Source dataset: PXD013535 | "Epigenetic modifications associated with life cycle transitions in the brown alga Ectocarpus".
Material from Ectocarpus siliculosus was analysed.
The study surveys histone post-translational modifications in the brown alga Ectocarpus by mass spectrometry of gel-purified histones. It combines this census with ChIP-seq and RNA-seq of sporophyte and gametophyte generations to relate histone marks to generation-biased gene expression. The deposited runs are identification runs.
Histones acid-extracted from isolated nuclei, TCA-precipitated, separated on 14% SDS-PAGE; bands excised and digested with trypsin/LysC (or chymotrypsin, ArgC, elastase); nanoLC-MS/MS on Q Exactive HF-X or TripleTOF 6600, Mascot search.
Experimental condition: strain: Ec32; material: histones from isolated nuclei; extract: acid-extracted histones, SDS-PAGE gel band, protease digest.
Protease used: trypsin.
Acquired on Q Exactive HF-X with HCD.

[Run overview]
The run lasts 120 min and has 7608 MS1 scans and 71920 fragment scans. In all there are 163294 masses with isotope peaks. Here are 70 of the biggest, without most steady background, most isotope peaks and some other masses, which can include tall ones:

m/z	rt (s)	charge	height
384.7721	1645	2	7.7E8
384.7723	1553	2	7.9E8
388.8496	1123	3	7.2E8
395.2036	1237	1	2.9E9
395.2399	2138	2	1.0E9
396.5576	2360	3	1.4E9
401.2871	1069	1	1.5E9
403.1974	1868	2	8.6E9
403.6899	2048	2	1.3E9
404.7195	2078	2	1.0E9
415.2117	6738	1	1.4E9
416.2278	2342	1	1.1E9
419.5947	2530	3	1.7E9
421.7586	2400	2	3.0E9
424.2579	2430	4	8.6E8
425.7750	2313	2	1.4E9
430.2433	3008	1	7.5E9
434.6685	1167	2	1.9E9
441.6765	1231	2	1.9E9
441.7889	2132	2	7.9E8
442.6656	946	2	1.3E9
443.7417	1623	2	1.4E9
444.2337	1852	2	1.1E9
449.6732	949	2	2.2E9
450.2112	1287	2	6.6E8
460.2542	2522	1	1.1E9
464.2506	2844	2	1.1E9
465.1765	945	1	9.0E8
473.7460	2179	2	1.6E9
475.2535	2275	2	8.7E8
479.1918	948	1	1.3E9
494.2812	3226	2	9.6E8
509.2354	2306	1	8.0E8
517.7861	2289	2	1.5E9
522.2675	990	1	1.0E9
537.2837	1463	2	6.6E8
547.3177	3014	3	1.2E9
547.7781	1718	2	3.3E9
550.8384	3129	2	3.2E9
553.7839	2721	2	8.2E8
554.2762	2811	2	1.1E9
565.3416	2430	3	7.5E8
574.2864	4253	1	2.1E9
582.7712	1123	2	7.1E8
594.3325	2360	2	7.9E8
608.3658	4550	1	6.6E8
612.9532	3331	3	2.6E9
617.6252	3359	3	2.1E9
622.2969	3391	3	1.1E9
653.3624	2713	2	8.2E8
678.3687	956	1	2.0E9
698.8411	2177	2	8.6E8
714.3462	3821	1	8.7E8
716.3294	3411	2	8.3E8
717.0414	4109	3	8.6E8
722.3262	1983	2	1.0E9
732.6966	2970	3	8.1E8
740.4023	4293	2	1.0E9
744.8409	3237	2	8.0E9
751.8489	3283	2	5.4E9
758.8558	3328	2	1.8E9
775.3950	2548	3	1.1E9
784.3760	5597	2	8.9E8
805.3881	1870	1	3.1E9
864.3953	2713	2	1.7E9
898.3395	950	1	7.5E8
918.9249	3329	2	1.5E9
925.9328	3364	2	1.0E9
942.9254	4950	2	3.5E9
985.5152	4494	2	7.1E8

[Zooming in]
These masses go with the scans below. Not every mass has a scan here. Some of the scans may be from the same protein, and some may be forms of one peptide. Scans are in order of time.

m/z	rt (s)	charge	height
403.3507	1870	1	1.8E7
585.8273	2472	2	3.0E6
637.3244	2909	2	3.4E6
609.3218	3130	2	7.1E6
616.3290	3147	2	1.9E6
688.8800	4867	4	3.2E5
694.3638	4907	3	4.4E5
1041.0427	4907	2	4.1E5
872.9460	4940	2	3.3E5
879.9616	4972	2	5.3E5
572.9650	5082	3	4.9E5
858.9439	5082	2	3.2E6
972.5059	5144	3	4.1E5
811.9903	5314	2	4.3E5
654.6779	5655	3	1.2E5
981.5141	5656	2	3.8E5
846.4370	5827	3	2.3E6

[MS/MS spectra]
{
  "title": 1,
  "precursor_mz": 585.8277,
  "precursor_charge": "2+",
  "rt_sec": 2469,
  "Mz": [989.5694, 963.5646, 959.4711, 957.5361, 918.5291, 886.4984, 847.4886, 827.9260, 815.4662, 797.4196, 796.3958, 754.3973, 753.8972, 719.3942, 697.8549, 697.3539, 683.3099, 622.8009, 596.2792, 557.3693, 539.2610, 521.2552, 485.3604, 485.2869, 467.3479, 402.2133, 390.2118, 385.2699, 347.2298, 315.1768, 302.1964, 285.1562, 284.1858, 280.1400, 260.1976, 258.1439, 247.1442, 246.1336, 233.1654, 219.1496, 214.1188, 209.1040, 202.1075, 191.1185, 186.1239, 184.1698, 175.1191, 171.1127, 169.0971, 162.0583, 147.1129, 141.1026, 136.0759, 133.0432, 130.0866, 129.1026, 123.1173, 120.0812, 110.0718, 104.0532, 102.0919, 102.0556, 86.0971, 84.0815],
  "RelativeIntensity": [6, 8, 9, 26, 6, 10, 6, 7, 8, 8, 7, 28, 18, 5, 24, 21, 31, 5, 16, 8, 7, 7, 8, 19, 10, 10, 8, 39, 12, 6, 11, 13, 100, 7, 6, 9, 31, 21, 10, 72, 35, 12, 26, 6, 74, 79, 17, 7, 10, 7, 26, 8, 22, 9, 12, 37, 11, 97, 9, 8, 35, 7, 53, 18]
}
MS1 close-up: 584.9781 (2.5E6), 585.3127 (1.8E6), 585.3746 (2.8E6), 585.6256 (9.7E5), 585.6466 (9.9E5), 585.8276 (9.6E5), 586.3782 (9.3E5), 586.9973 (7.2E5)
Sequence: NVAAGSNPISIK [99%]
Peak identities: 147.11 -> y1; 260.20 -> y2; 347.23 -> y3; 557.37 -> y5; 815.47 -> y8; 886.50 -> y9; 957.54 -> y10; 214.12 -> b2; 285.16 -> b3; 129.10 -> y1-H2O; 130.09 -> y1-NH3; 596.28 -> b7-H2O; 186.12 -> a2; 84.08 -> Imm-K-NH3; 86.10 -> Imm-L/I
Looks chimeric with: VFLGSMEAAKDKESLK, charge 3, m/z 584.98; its peaks: 247.14 -> b2; 719.39 -> y6; 847.49 -> y7; 918.53 -> y8; 989.57 -> y9

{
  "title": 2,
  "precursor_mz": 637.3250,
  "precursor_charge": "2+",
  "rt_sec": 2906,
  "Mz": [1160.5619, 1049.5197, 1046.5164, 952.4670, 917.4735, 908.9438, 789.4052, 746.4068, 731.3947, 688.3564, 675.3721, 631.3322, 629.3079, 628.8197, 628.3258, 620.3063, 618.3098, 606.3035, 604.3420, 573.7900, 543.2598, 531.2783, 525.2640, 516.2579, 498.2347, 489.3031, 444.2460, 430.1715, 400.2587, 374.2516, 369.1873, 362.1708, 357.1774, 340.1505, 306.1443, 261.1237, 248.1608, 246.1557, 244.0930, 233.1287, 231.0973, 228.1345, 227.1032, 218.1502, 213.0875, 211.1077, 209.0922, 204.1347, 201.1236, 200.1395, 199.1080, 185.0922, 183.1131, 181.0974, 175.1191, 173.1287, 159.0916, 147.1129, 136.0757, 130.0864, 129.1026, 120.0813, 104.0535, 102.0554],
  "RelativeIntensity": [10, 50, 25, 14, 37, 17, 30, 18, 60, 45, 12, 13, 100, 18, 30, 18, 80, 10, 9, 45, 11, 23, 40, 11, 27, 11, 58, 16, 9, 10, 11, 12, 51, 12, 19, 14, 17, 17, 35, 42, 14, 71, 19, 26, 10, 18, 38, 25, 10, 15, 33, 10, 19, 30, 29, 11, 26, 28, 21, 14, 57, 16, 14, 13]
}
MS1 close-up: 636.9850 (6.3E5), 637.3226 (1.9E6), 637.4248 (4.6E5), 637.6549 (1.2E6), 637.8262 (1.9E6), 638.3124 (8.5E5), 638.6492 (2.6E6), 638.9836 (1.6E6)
Sequence: INEWISSPEAK [99%]
Peak identities: 147.11 -> y1; 218.15 -> y2; 444.25 -> y4; 531.28 -> y5; 618.31 -> y6; 731.39 -> y7; 917.47 -> y8; 1046.52 -> y9; 1160.56 -> y10; 228.13 -> b2; 357.18 -> b3; 543.26 -> b4; 129.10 -> y1-H2O; 130.09 -> y1-NH3; 201.12 -> y2-NH3; 211.11 -> b2-NH3; 340.15 -> b3-NH3; 200.14 -> a2; 628.33 -> prec-H2O²⁺; 430.17 -> internal NEW; 102.06 -> Imm-E; 159.09 -> Imm-W

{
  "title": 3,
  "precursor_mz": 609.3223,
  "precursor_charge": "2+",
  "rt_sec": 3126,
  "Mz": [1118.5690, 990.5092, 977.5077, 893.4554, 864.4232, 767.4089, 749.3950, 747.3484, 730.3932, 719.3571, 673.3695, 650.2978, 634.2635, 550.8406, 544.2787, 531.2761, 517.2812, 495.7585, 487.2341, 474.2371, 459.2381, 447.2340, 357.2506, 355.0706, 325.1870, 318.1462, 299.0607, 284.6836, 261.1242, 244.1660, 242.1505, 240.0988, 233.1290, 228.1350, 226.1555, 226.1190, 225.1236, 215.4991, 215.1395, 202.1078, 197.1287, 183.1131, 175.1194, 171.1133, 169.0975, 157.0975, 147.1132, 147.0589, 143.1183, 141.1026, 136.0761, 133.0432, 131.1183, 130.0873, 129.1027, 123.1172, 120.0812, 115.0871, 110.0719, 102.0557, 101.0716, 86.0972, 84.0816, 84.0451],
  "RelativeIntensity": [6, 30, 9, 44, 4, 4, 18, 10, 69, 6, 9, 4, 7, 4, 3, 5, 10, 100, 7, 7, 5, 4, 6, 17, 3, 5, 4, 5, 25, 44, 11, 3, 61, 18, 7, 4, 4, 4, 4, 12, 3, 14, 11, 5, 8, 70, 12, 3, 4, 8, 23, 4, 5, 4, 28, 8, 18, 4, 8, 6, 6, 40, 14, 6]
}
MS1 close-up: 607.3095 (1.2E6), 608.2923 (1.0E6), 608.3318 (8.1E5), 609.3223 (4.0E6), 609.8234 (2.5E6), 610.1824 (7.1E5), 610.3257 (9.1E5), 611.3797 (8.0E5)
Sequence: VGAPYGGVC(cam)LPK [99%]
Peak identities: 147.11 -> y1; 244.17 -> y2; 357.25 -> y3; 517.28 -> y4; 673.37 -> y6; 730.39 -> y7; 893.46 -> y8; 447.23 -> y8²⁺; 990.51 -> y9; 495.76 -> y9²⁺; 531.28 -> y10²⁺; 1118.57 -> y11; 157.10 -> b2; 228.14 -> b3; 325.19 -> b4; 130.09 -> y1-NH3; 226.16 -> y2-H2O; 129.10 -> a2; 141.10 -> internal AP-CO; 169.10 -> internal AP; 226.12 -> internal GAP; 233.13 -> internal PY-CO; 261.12 -> internal PY; 318.15 -> internal PYG; 474.24 -> internal PYGGV; 634.26 -> internal PYGGVC(cam); 84.08 -> Imm-K-NH3; 86.10 -> Imm-L/I; 133.04 -> Imm-C(cam); 136.08 -> Imm-Y

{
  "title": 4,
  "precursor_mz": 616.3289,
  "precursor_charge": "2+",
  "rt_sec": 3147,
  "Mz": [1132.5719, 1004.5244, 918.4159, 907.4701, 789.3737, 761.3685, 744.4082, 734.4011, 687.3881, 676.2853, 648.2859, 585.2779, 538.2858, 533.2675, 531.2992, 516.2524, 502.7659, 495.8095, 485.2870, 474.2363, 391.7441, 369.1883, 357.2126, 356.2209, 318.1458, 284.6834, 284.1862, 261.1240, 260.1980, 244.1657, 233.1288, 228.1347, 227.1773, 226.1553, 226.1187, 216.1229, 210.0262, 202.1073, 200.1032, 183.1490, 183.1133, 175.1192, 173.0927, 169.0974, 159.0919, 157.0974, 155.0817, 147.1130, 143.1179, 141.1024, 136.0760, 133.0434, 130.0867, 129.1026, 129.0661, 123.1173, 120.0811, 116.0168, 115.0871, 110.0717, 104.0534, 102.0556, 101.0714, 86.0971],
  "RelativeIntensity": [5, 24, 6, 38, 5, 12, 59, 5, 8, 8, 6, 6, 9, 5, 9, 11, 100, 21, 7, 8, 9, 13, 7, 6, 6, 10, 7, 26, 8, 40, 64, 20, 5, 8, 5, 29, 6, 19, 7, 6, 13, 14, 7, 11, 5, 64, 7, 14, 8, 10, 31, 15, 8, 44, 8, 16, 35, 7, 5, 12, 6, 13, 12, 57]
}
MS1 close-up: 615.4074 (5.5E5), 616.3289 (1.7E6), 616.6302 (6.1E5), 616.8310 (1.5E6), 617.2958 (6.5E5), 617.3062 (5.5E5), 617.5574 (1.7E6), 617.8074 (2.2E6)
Against scan 3, this peptide measures about 14.01 Da heavier. The peaks in common include scan 3's b2, b3, y1 and y2. Moved by the same mass: that scan's y4 to 531.30, y6 to 687.39, y7 to 744.41, y8 to 907.47, y9 to 1004.52.
Sequence: VGAPYGGVC(pam)LPK [75%]
Peak identities: 147.11 -> y1; 244.17 -> y2; 531.30 -> y4; 687.39 -> y6; 744.41 -> y7; 907.47 -> y8; 1004.52 -> y9; 502.77 -> y9²⁺; 538.29 -> y10²⁺; 157.10 -> b2; 228.13 -> b3; 130.09 -> y1-NH3; 226.16 -> y2-H2O; 129.10 -> a2; 101.07 -> internal GA-CO; 129.07 -> internal GA; 141.10 -> internal AP-CO; 169.10 -> internal AP; 226.12 -> internal GAP; 233.13 -> internal PY-CO; 261.12 -> internal PY; 318.15 -> internal PYG; 474.24 -> internal PYGGV; 648.29 -> internal PYGGVC(pam); 86.10 -> Imm-L/I; 136.08 -> Imm-Y

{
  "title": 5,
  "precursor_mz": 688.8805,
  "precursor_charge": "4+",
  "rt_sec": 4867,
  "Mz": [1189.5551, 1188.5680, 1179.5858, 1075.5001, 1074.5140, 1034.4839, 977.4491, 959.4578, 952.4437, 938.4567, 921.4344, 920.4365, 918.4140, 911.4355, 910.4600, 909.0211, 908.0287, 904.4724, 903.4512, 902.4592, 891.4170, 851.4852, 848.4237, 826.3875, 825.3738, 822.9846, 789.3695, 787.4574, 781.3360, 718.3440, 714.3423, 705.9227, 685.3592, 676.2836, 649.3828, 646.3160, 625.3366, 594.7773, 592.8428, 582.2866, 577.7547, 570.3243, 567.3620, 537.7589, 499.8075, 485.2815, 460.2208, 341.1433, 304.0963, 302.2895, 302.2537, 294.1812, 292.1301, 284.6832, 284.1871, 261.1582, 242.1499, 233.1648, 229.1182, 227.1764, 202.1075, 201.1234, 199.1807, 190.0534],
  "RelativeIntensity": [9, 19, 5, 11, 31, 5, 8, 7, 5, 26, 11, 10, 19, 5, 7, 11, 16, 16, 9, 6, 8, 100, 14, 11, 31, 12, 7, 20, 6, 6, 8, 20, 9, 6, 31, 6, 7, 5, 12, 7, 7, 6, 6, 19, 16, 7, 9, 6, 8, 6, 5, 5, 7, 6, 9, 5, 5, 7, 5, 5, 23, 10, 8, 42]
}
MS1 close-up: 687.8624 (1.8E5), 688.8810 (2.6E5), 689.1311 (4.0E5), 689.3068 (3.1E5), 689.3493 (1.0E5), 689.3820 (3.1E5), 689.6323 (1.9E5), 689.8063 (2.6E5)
Sequence: (pyro)-QNLKDDQLIGAYILADSIKEPLRR [90%]
Peak identities: 499.81 -> y8²⁺; 592.84 -> y10²⁺; 649.38 -> y11²⁺; 705.92 -> y12²⁺; 787.46 -> y13²⁺; 822.98 -> y14²⁺; 851.49 -> y15²⁺; 908.03 -> y16²⁺; 582.29 -> b5; 825.37 -> b7; 938.46 -> b8; 1179.59 -> b11; 920.44 -> b8-H2O; 921.43 -> b8-NH3; 910.46 -> a8; 242.15 -> internal IGA; 292.13 -> internal GAY

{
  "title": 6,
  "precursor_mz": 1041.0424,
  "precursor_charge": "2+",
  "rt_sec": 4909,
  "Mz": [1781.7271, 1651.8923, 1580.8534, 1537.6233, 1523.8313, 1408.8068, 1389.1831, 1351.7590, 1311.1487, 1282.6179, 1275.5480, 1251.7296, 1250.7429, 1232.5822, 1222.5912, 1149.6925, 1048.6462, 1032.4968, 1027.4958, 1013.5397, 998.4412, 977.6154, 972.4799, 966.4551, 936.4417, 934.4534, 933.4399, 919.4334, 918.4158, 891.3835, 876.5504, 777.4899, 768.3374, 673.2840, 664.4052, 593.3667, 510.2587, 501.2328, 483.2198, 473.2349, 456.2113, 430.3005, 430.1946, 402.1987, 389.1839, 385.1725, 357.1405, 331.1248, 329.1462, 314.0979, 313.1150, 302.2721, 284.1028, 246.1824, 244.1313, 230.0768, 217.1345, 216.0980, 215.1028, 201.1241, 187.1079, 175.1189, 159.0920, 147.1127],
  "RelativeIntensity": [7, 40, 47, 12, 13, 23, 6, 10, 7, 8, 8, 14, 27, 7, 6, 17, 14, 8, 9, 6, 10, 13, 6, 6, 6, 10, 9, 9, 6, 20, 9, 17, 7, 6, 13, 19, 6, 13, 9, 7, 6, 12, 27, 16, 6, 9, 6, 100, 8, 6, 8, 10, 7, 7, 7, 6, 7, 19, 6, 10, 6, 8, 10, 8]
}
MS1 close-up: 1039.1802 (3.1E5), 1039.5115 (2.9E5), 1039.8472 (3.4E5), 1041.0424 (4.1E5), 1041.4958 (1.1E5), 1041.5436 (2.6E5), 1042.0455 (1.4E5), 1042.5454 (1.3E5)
Sequence: TNDVAGDGTTTATVLAYAIVK [99%]
Peak identities: 147.11 -> y1; 246.18 -> y2; 430.30 -> y4; 593.37 -> y5; 664.41 -> y6; 777.49 -> y7; 876.55 -> y8; 977.62 -> y9; 1048.65 -> y10; 1149.69 -> y11; 1250.74 -> y12; 1408.81 -> y14; 1523.83 -> y15; 1580.85 -> y16; 1651.89 -> y17; 216.10 -> b2; 331.12 -> b3; 430.19 -> b4; 501.23 -> b5; 673.28 -> b7; 313.12 -> b3-H2O; 314.10 -> b3-NH3; 483.22 -> b5-H2O; 402.20 -> a4; 473.23 -> a5; 187.11 -> internal DV-CO; 201.12 -> internal TV; 215.10 -> internal DV; 230.08 -> internal ND; 329.15 -> internal NDV

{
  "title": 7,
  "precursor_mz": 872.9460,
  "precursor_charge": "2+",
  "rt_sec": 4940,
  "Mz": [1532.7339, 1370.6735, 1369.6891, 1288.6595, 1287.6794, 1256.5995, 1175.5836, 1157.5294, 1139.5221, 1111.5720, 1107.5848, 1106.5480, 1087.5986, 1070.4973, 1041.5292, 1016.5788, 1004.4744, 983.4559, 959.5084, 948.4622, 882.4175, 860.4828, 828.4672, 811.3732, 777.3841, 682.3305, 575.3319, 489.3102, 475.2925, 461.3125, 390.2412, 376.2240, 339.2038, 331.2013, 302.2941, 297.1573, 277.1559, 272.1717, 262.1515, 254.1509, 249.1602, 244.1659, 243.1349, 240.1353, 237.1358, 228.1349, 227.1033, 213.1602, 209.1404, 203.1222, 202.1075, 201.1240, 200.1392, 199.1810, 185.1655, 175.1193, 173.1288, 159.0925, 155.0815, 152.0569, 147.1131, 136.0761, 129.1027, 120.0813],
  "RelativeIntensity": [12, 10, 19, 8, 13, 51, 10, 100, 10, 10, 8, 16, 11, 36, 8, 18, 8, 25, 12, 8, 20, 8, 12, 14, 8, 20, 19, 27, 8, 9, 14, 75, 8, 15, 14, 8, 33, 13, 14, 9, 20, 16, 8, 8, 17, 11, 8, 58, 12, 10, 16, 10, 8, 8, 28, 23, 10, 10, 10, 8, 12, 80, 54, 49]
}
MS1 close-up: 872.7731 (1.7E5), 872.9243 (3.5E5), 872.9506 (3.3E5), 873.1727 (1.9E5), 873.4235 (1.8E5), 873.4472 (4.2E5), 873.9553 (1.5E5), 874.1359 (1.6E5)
Sequence: VLYLVSSTAEC(cam)FLSR [90%]
Peak identities: 175.12 -> y1; 262.15 -> y2; 682.33 -> y5; 811.37 -> y6; 882.42 -> y7; 983.46 -> y8; 1070.50 -> y9; 1157.53 -> y10; 1256.60 -> y11; 1369.69 -> y12; 1532.73 -> y13; 213.16 -> b2; 376.22 -> b3; 489.31 -> b4; 1370.67 -> b12; 1139.52 -> y10-H2O; 185.17 -> a2; 461.31 -> a4; 173.13 -> internal LS-CO; 201.12 -> internal LS; 249.16 -> internal LY-CO; 277.16 -> internal LY; 390.24 -> internal LYL; 120.08 -> Imm-F; 136.08 -> Imm-Y

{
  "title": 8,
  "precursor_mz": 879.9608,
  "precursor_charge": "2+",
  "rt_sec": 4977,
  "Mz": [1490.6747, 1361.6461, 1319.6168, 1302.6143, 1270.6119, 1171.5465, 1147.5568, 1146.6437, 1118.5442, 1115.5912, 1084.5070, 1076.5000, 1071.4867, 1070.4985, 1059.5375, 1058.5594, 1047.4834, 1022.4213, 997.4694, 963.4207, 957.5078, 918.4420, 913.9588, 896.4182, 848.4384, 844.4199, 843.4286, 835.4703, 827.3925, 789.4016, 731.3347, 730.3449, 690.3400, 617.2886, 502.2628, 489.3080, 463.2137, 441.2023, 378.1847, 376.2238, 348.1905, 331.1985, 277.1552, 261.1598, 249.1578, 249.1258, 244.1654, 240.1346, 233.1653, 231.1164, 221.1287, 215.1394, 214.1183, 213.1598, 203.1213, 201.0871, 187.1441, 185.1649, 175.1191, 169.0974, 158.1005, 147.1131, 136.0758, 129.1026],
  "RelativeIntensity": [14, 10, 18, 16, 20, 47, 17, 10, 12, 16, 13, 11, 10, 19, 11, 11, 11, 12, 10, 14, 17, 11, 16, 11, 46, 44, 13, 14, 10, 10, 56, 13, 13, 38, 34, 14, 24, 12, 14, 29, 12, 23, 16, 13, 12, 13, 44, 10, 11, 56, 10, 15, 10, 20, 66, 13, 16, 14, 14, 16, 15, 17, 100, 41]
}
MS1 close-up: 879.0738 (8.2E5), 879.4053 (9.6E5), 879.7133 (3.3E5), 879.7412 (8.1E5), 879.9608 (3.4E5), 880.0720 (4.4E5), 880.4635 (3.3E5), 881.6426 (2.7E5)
Compared with scan 7, the neutral mass is about 14.03 Da heavier. Recurring here: scan 7's b2, b3 and b4. Moved by the same mass: scan 7's y8 to 997.47, y9 to 1084.51, y10 to 1171.55, y11 to 1270.61.
Sequence: VLYLVSSTAEC(cam)FLSR(me) [65%]; else VLYLVSSTAE(me)C(cam)FLSR [25%]
The fragments leave the site open.
Peak identities (first sequence): 997.47 -> y8; 1084.51 -> y9; 1171.55 -> y10; 1270.61 -> y11; 213.16 -> b2; 376.22 -> b3; 489.31 -> b4; 185.16 -> a2; 348.19 -> internal FLS; 136.08 -> Imm-Y

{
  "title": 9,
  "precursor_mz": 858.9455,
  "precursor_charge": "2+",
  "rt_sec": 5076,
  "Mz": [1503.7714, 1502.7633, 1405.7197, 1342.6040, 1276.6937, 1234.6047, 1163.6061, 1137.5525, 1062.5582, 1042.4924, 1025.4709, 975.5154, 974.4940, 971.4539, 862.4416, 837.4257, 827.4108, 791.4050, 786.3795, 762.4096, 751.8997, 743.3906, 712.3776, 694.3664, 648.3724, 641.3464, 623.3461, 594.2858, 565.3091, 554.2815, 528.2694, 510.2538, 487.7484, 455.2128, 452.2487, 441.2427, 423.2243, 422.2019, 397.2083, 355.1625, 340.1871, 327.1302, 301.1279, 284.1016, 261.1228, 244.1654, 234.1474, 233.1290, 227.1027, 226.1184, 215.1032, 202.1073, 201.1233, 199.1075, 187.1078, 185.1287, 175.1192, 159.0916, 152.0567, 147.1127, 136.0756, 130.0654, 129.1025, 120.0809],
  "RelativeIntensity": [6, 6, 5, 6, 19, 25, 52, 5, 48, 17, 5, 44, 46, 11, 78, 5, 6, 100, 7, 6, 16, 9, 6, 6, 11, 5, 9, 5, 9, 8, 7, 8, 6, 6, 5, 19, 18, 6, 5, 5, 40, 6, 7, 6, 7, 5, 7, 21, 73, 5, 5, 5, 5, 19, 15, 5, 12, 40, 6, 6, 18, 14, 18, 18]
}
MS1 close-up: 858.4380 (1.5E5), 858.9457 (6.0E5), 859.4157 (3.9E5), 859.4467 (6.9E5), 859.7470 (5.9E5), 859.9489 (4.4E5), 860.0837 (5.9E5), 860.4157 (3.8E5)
Sequence: DVPELTSLAPEGSVFR [99%]
Peak identities: 175.12 -> y1; 565.31 -> y5; 791.41 -> y7; 862.44 -> y8; 1062.56 -> y10; 1163.61 -> y11; 1276.69 -> y12; 1405.72 -> y13; 751.90 -> y14²⁺; 215.10 -> b2; 554.28 -> b5; 694.37 -> y13-H2O²⁺; 743.39 -> y14-NH3²⁺; 187.11 -> a2; 185.13 -> internal LA; 199.11 -> internal PE-CO; 201.12 -> internal SL; 227.10 -> internal PE; 340.19 -> internal PEL; 528.27 -> internal PELTS; 641.35 -> internal PELTSL; 120.08 -> Imm-F
Looks chimeric with: APGELGNFGQAWNPYPDNPVAFSK, charge 3, m/z 859.41; its peaks: 147.11 -> y1; 226.12 -> b3; 355.16 -> b4; 452.25 -> y4; 648.37 -> y6; 762.41 -> y7; 786.38 -> b8; 971.45 -> b10; 974.49 -> y9; 1042.49 -> b11; 1137.55 -> y10; 1234.60 -> y11

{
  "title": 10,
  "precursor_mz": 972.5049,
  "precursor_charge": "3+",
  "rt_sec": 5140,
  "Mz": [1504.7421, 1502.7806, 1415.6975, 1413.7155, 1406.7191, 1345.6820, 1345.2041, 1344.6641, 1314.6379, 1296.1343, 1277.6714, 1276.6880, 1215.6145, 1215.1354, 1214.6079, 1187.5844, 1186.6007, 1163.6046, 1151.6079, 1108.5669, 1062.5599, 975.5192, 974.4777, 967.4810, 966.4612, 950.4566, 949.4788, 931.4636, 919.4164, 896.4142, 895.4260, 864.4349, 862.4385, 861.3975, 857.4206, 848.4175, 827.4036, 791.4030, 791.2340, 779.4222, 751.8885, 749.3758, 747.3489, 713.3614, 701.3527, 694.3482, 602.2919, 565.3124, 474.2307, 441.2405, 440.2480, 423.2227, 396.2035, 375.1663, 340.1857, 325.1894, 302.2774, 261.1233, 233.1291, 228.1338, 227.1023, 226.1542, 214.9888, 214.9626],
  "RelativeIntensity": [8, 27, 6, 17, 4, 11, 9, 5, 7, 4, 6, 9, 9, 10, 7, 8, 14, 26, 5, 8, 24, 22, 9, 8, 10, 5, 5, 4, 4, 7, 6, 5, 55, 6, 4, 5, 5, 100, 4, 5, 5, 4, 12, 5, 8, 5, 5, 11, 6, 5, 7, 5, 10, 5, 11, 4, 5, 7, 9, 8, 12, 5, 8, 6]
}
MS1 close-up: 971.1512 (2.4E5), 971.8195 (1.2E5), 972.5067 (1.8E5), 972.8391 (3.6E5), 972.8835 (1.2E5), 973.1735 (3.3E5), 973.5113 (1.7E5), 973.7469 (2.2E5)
Compared with scan 9, the neutral mass is about 1198.62 Da heavier. Recurring here: that scan's y5, y7, y8, y10, y11, y12 and y14²⁺. Shifted by that mass: that scan's b2 to 1413.72 (b14 here).
Sequence: VGAPYGGVC(cam)LPKDVPELTSLAPEGSVFR [99%]
Peak identities: 565.31 -> y5; 694.35 -> y6; 791.40 -> y7; 396.20 -> y7²⁺; 862.44 -> y8; 975.52 -> y9; 1062.56 -> y10; 1163.60 -> y11; 1276.69 -> y12; 1502.78 -> y14; 751.89 -> y14²⁺; 1214.61 -> y23²⁺; 1344.66 -> y25²⁺; 228.13 -> b3; 325.19 -> b4; 602.29 -> b7; 701.35 -> b8; 861.40 -> b9; 974.48 -> b10; 1314.64 -> b13; 1413.72 -> b14; 226.15 -> internal PK; 227.10 -> internal PE; 233.13 -> internal PY-CO; 261.12 -> internal PY; 340.19 -> internal PEL; 375.17 -> internal PYGG; 440.25 -> internal PKDV; 474.23 -> internal PYGGV

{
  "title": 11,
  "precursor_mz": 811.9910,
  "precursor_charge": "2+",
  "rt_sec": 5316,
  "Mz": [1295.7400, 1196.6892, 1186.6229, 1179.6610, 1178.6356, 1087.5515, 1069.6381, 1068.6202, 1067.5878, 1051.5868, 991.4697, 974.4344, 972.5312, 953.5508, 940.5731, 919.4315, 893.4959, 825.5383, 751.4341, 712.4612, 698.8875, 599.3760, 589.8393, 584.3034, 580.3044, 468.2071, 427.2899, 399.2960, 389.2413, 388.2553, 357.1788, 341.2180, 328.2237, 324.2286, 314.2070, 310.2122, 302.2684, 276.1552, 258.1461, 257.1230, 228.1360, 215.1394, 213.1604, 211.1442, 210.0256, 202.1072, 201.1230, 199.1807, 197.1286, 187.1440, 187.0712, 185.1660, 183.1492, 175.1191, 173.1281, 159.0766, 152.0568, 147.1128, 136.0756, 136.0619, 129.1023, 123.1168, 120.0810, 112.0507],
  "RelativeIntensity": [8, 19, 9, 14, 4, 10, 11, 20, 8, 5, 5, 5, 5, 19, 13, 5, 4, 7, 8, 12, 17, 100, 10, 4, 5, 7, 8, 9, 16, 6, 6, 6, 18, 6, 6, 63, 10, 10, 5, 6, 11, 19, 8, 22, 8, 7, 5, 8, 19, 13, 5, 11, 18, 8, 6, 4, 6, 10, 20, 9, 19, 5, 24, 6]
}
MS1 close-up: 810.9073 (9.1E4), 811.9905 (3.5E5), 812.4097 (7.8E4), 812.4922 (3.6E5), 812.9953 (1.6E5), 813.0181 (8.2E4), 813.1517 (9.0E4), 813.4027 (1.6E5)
Sequence: LTLVQQDLIPILEK [99%]
Peak identities: 147.11 -> y1; 276.16 -> y2; 389.24 -> y3; 599.38 -> y5; 712.46 -> y6; 825.54 -> y7; 940.57 -> y8; 1068.62 -> y9; 1196.69 -> y10; 1295.74 -> y11; 215.14 -> b2; 328.22 -> b3; 427.29 -> b4; 129.10 -> y1-H2O; 258.15 -> y2-H2O; 1179.66 -> y10-NH3; 589.84 -> y10-H2O²⁺; 197.13 -> b2-H2O; 310.21 -> b3-H2O; 893.50 -> b8-H2O; 187.14 -> a2; 399.30 -> a4; 183.15 -> internal IP-CO; 185.17 -> internal LV-CO; 211.14 -> internal IP; 213.16 -> internal LV; 228.14 -> internal VQ; 257.12 -> internal QQ; 314.21 -> internal TLV; 324.23 -> internal LIP; 341.22 -> internal LVQ; 357.18 -> internal QDL

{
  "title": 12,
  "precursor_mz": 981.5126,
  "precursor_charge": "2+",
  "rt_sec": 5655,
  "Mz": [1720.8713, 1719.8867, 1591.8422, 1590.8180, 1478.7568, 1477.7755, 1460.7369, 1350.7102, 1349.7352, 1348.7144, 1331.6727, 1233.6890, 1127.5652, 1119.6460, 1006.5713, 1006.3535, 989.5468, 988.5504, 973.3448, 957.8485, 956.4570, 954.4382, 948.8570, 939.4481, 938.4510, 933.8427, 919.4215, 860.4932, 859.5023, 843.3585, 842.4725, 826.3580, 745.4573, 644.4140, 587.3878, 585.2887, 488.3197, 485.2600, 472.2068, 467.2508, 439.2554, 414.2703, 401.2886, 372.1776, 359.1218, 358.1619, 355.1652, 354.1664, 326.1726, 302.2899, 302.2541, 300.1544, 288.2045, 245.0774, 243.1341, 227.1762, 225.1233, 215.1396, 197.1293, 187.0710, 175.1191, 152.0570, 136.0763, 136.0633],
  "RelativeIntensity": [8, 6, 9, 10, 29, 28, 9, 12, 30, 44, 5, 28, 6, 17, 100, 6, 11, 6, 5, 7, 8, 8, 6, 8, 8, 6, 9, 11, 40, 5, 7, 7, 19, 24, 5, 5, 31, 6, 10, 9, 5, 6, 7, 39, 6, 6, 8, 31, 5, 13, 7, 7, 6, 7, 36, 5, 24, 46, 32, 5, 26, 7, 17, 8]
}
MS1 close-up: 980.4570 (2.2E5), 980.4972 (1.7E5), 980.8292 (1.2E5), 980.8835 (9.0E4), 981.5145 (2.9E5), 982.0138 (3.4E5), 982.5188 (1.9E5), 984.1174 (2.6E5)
Sequence: EIELEDNIFNTGVSLIR [99%]
Peak identities: 175.12 -> y1; 288.20 -> y2; 401.29 -> y3; 488.32 -> y4; 587.39 -> y5; 644.41 -> y6; 745.46 -> y7; 859.50 -> y8; 1006.57 -> y9; 1119.65 -> y10; 1233.69 -> y11; 1348.71 -> y12; 1477.78 -> y13; 1719.89 -> y15; 243.13 -> b2; 372.18 -> b3; 485.26 -> b4; 843.36 -> b7; 956.46 -> b8; 842.47 -> y8-NH3; 988.55 -> y9-H2O; 989.55 -> y9-NH3; 1331.67 -> y12-NH3; 1460.74 -> y13-NH3; 225.12 -> b2-H2O; 354.17 -> b3-H2O; 467.25 -> b4-H2O; 826.36 -> b7-NH3; 938.45 -> b8-H2O; 939.45 -> b8-NH3; 215.14 -> a2; 227.18 -> internal LI; 245.08 -> internal ED; 358.16 -> internal LED; 359.12 -> internal EDN; 472.21 -> internal LEDN

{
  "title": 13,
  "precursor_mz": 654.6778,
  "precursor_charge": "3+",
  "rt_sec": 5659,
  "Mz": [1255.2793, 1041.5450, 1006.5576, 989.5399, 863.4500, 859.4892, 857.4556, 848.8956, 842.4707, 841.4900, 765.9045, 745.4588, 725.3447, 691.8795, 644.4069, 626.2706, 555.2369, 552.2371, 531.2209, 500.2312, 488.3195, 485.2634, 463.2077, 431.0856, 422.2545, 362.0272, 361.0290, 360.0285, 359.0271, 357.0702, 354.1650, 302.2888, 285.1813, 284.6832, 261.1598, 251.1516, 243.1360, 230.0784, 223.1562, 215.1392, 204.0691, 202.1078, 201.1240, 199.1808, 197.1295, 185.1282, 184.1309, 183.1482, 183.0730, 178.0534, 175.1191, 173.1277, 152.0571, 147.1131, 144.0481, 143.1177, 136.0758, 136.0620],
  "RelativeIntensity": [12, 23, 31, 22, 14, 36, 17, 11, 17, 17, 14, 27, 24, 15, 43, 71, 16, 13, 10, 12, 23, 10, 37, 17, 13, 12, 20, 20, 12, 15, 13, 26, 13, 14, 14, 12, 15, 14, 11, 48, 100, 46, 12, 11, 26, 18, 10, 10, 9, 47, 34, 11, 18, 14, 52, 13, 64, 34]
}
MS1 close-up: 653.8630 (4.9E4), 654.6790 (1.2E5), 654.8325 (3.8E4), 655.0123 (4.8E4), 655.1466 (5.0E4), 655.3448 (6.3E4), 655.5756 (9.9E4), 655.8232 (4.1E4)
Same neutral mass as scan 12, in a different charge state and at about the same time. Recurring here: that scan's b2, b4, y1, y4, y6, y7, y8 and y9.
Sequence: EIELEDNIFNTGVSLIR [99%]
Peak identities: 175.12 -> y1; 488.32 -> y4; 644.41 -> y6; 745.46 -> y7; 859.49 -> y8; 1006.56 -> y9; 243.14 -> b2; 485.26 -> b4; 841.49 -> y8-H2O; 842.47 -> y8-NH3; 989.54 -> y9-NH3; 354.17 -> b3-H2O; 215.14 -> a2

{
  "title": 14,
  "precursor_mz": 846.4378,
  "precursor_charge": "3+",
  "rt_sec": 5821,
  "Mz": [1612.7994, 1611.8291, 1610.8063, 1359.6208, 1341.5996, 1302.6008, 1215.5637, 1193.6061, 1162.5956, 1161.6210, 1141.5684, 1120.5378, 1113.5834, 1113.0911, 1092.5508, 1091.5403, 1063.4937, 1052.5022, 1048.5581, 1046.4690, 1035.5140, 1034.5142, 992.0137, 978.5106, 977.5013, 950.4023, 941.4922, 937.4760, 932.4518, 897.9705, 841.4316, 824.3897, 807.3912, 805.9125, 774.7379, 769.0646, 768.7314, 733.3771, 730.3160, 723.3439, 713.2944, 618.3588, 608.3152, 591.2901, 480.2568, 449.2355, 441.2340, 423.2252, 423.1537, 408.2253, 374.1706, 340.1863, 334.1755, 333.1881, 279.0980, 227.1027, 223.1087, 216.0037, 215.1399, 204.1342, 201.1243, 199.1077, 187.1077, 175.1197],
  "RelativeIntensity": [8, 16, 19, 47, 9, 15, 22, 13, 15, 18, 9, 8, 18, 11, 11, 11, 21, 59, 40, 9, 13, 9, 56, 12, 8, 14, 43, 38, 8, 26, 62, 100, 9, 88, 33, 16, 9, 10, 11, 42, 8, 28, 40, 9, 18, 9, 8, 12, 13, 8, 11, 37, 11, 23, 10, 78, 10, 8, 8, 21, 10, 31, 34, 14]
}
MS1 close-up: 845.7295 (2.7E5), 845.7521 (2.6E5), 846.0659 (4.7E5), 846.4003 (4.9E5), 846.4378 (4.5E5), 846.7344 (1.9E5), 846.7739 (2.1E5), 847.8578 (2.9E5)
Sequence: DVPELTSLAPEGSVFREFLSGTGK as its M+1 isotope [90%]
Peak identities: 204.13 -> y2; 449.24 -> y5; 1610.81 -> y15; 805.91 -> y15²⁺; 841.43 -> y16²⁺; 897.97 -> y17²⁺; 941.49 -> y18²⁺; 992.01 -> y19²⁺; 1048.56 -> y20²⁺; 1113.09 -> y21²⁺; 774.74 -> y22³⁺; 977.50 -> y9-NH3; 187.11 -> a2; 334.18 -> internal SVF; 340.19 -> internal PEL; 441.23 -> internal PELT; 978.51 -> y9-NH3 M+1; 1113.58 -> y21²⁺ M+1

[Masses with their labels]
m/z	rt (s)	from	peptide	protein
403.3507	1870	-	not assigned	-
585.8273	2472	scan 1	NVAAGSNPISIK	groEL
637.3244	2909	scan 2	INEWISSPEAK	UDP-glucose 6-dehydrogenase (D7G3K4)
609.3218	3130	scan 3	VGAPYGGVC(cam)LPK	UDP-glucose 6-dehydrogenase (D7G3K4)
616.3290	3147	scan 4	VGAPYGGVC(pam)LPK (uncertain)	UDP-glucose 6-dehydrogenase (D7G3K4), if the peptide is right
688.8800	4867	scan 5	(pyro)-QNLKDDQLIGAYILADSIKEPLRR	groEL
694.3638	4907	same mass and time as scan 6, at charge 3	TNDVAGDGTTTATVLAYAIVK	groEL
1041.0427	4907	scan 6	TNDVAGDGTTTATVLAYAIVK	groEL
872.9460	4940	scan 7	VLYLVSSTAEC(cam)FLSR	UDP-glucose 6-dehydrogenase (D7G3K4)
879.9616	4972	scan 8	VLYLVSSTAEC(cam)FLSR(me) (site uncertain)	UDP-glucose 6-dehydrogenase (D7G3K4)
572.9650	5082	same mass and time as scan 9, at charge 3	DVPELTSLAPEGSVFR	UDP-glucose 6-dehydrogenase (D7G3K4)
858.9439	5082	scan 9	DVPELTSLAPEGSVFR	UDP-glucose 6-dehydrogenase (D7G3K4)
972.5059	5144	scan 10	VGAPYGGVC(cam)LPKDVPELTSLAPEGSVFR	UDP-glucose 6-dehydrogenase (D7G3K4)
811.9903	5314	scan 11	LTLVQQDLIPILEK	groEL
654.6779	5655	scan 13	EIELEDNIFNTGVSLIR	groEL
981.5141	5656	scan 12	EIELEDNIFNTGVSLIR	groEL
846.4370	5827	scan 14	DVPELTSLAPEGSVFREFLSGTGK as its M+1 isotope	UDP-glucose 6-dehydrogenase (D7G3K4)

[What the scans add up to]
- Scans 1, 5, 6, 11, 12 and 13: 5 peptides of Chaperonin GroEL, chloroplastic (groEL, D1J773). These scans cover residues 58-74, 80-100, 105-116, 226-239 and 431-454 of its 528 residues.
- Scans 2, 3, 7, 8, 9, 10 and 14: 6 peptides of UDP-glucose 6-dehydrogenase (Esi_0051_0113, D7G3K4). These scans cover residues 232-246 and 252-298 of its 318 residues. Scan 4 may belong here too.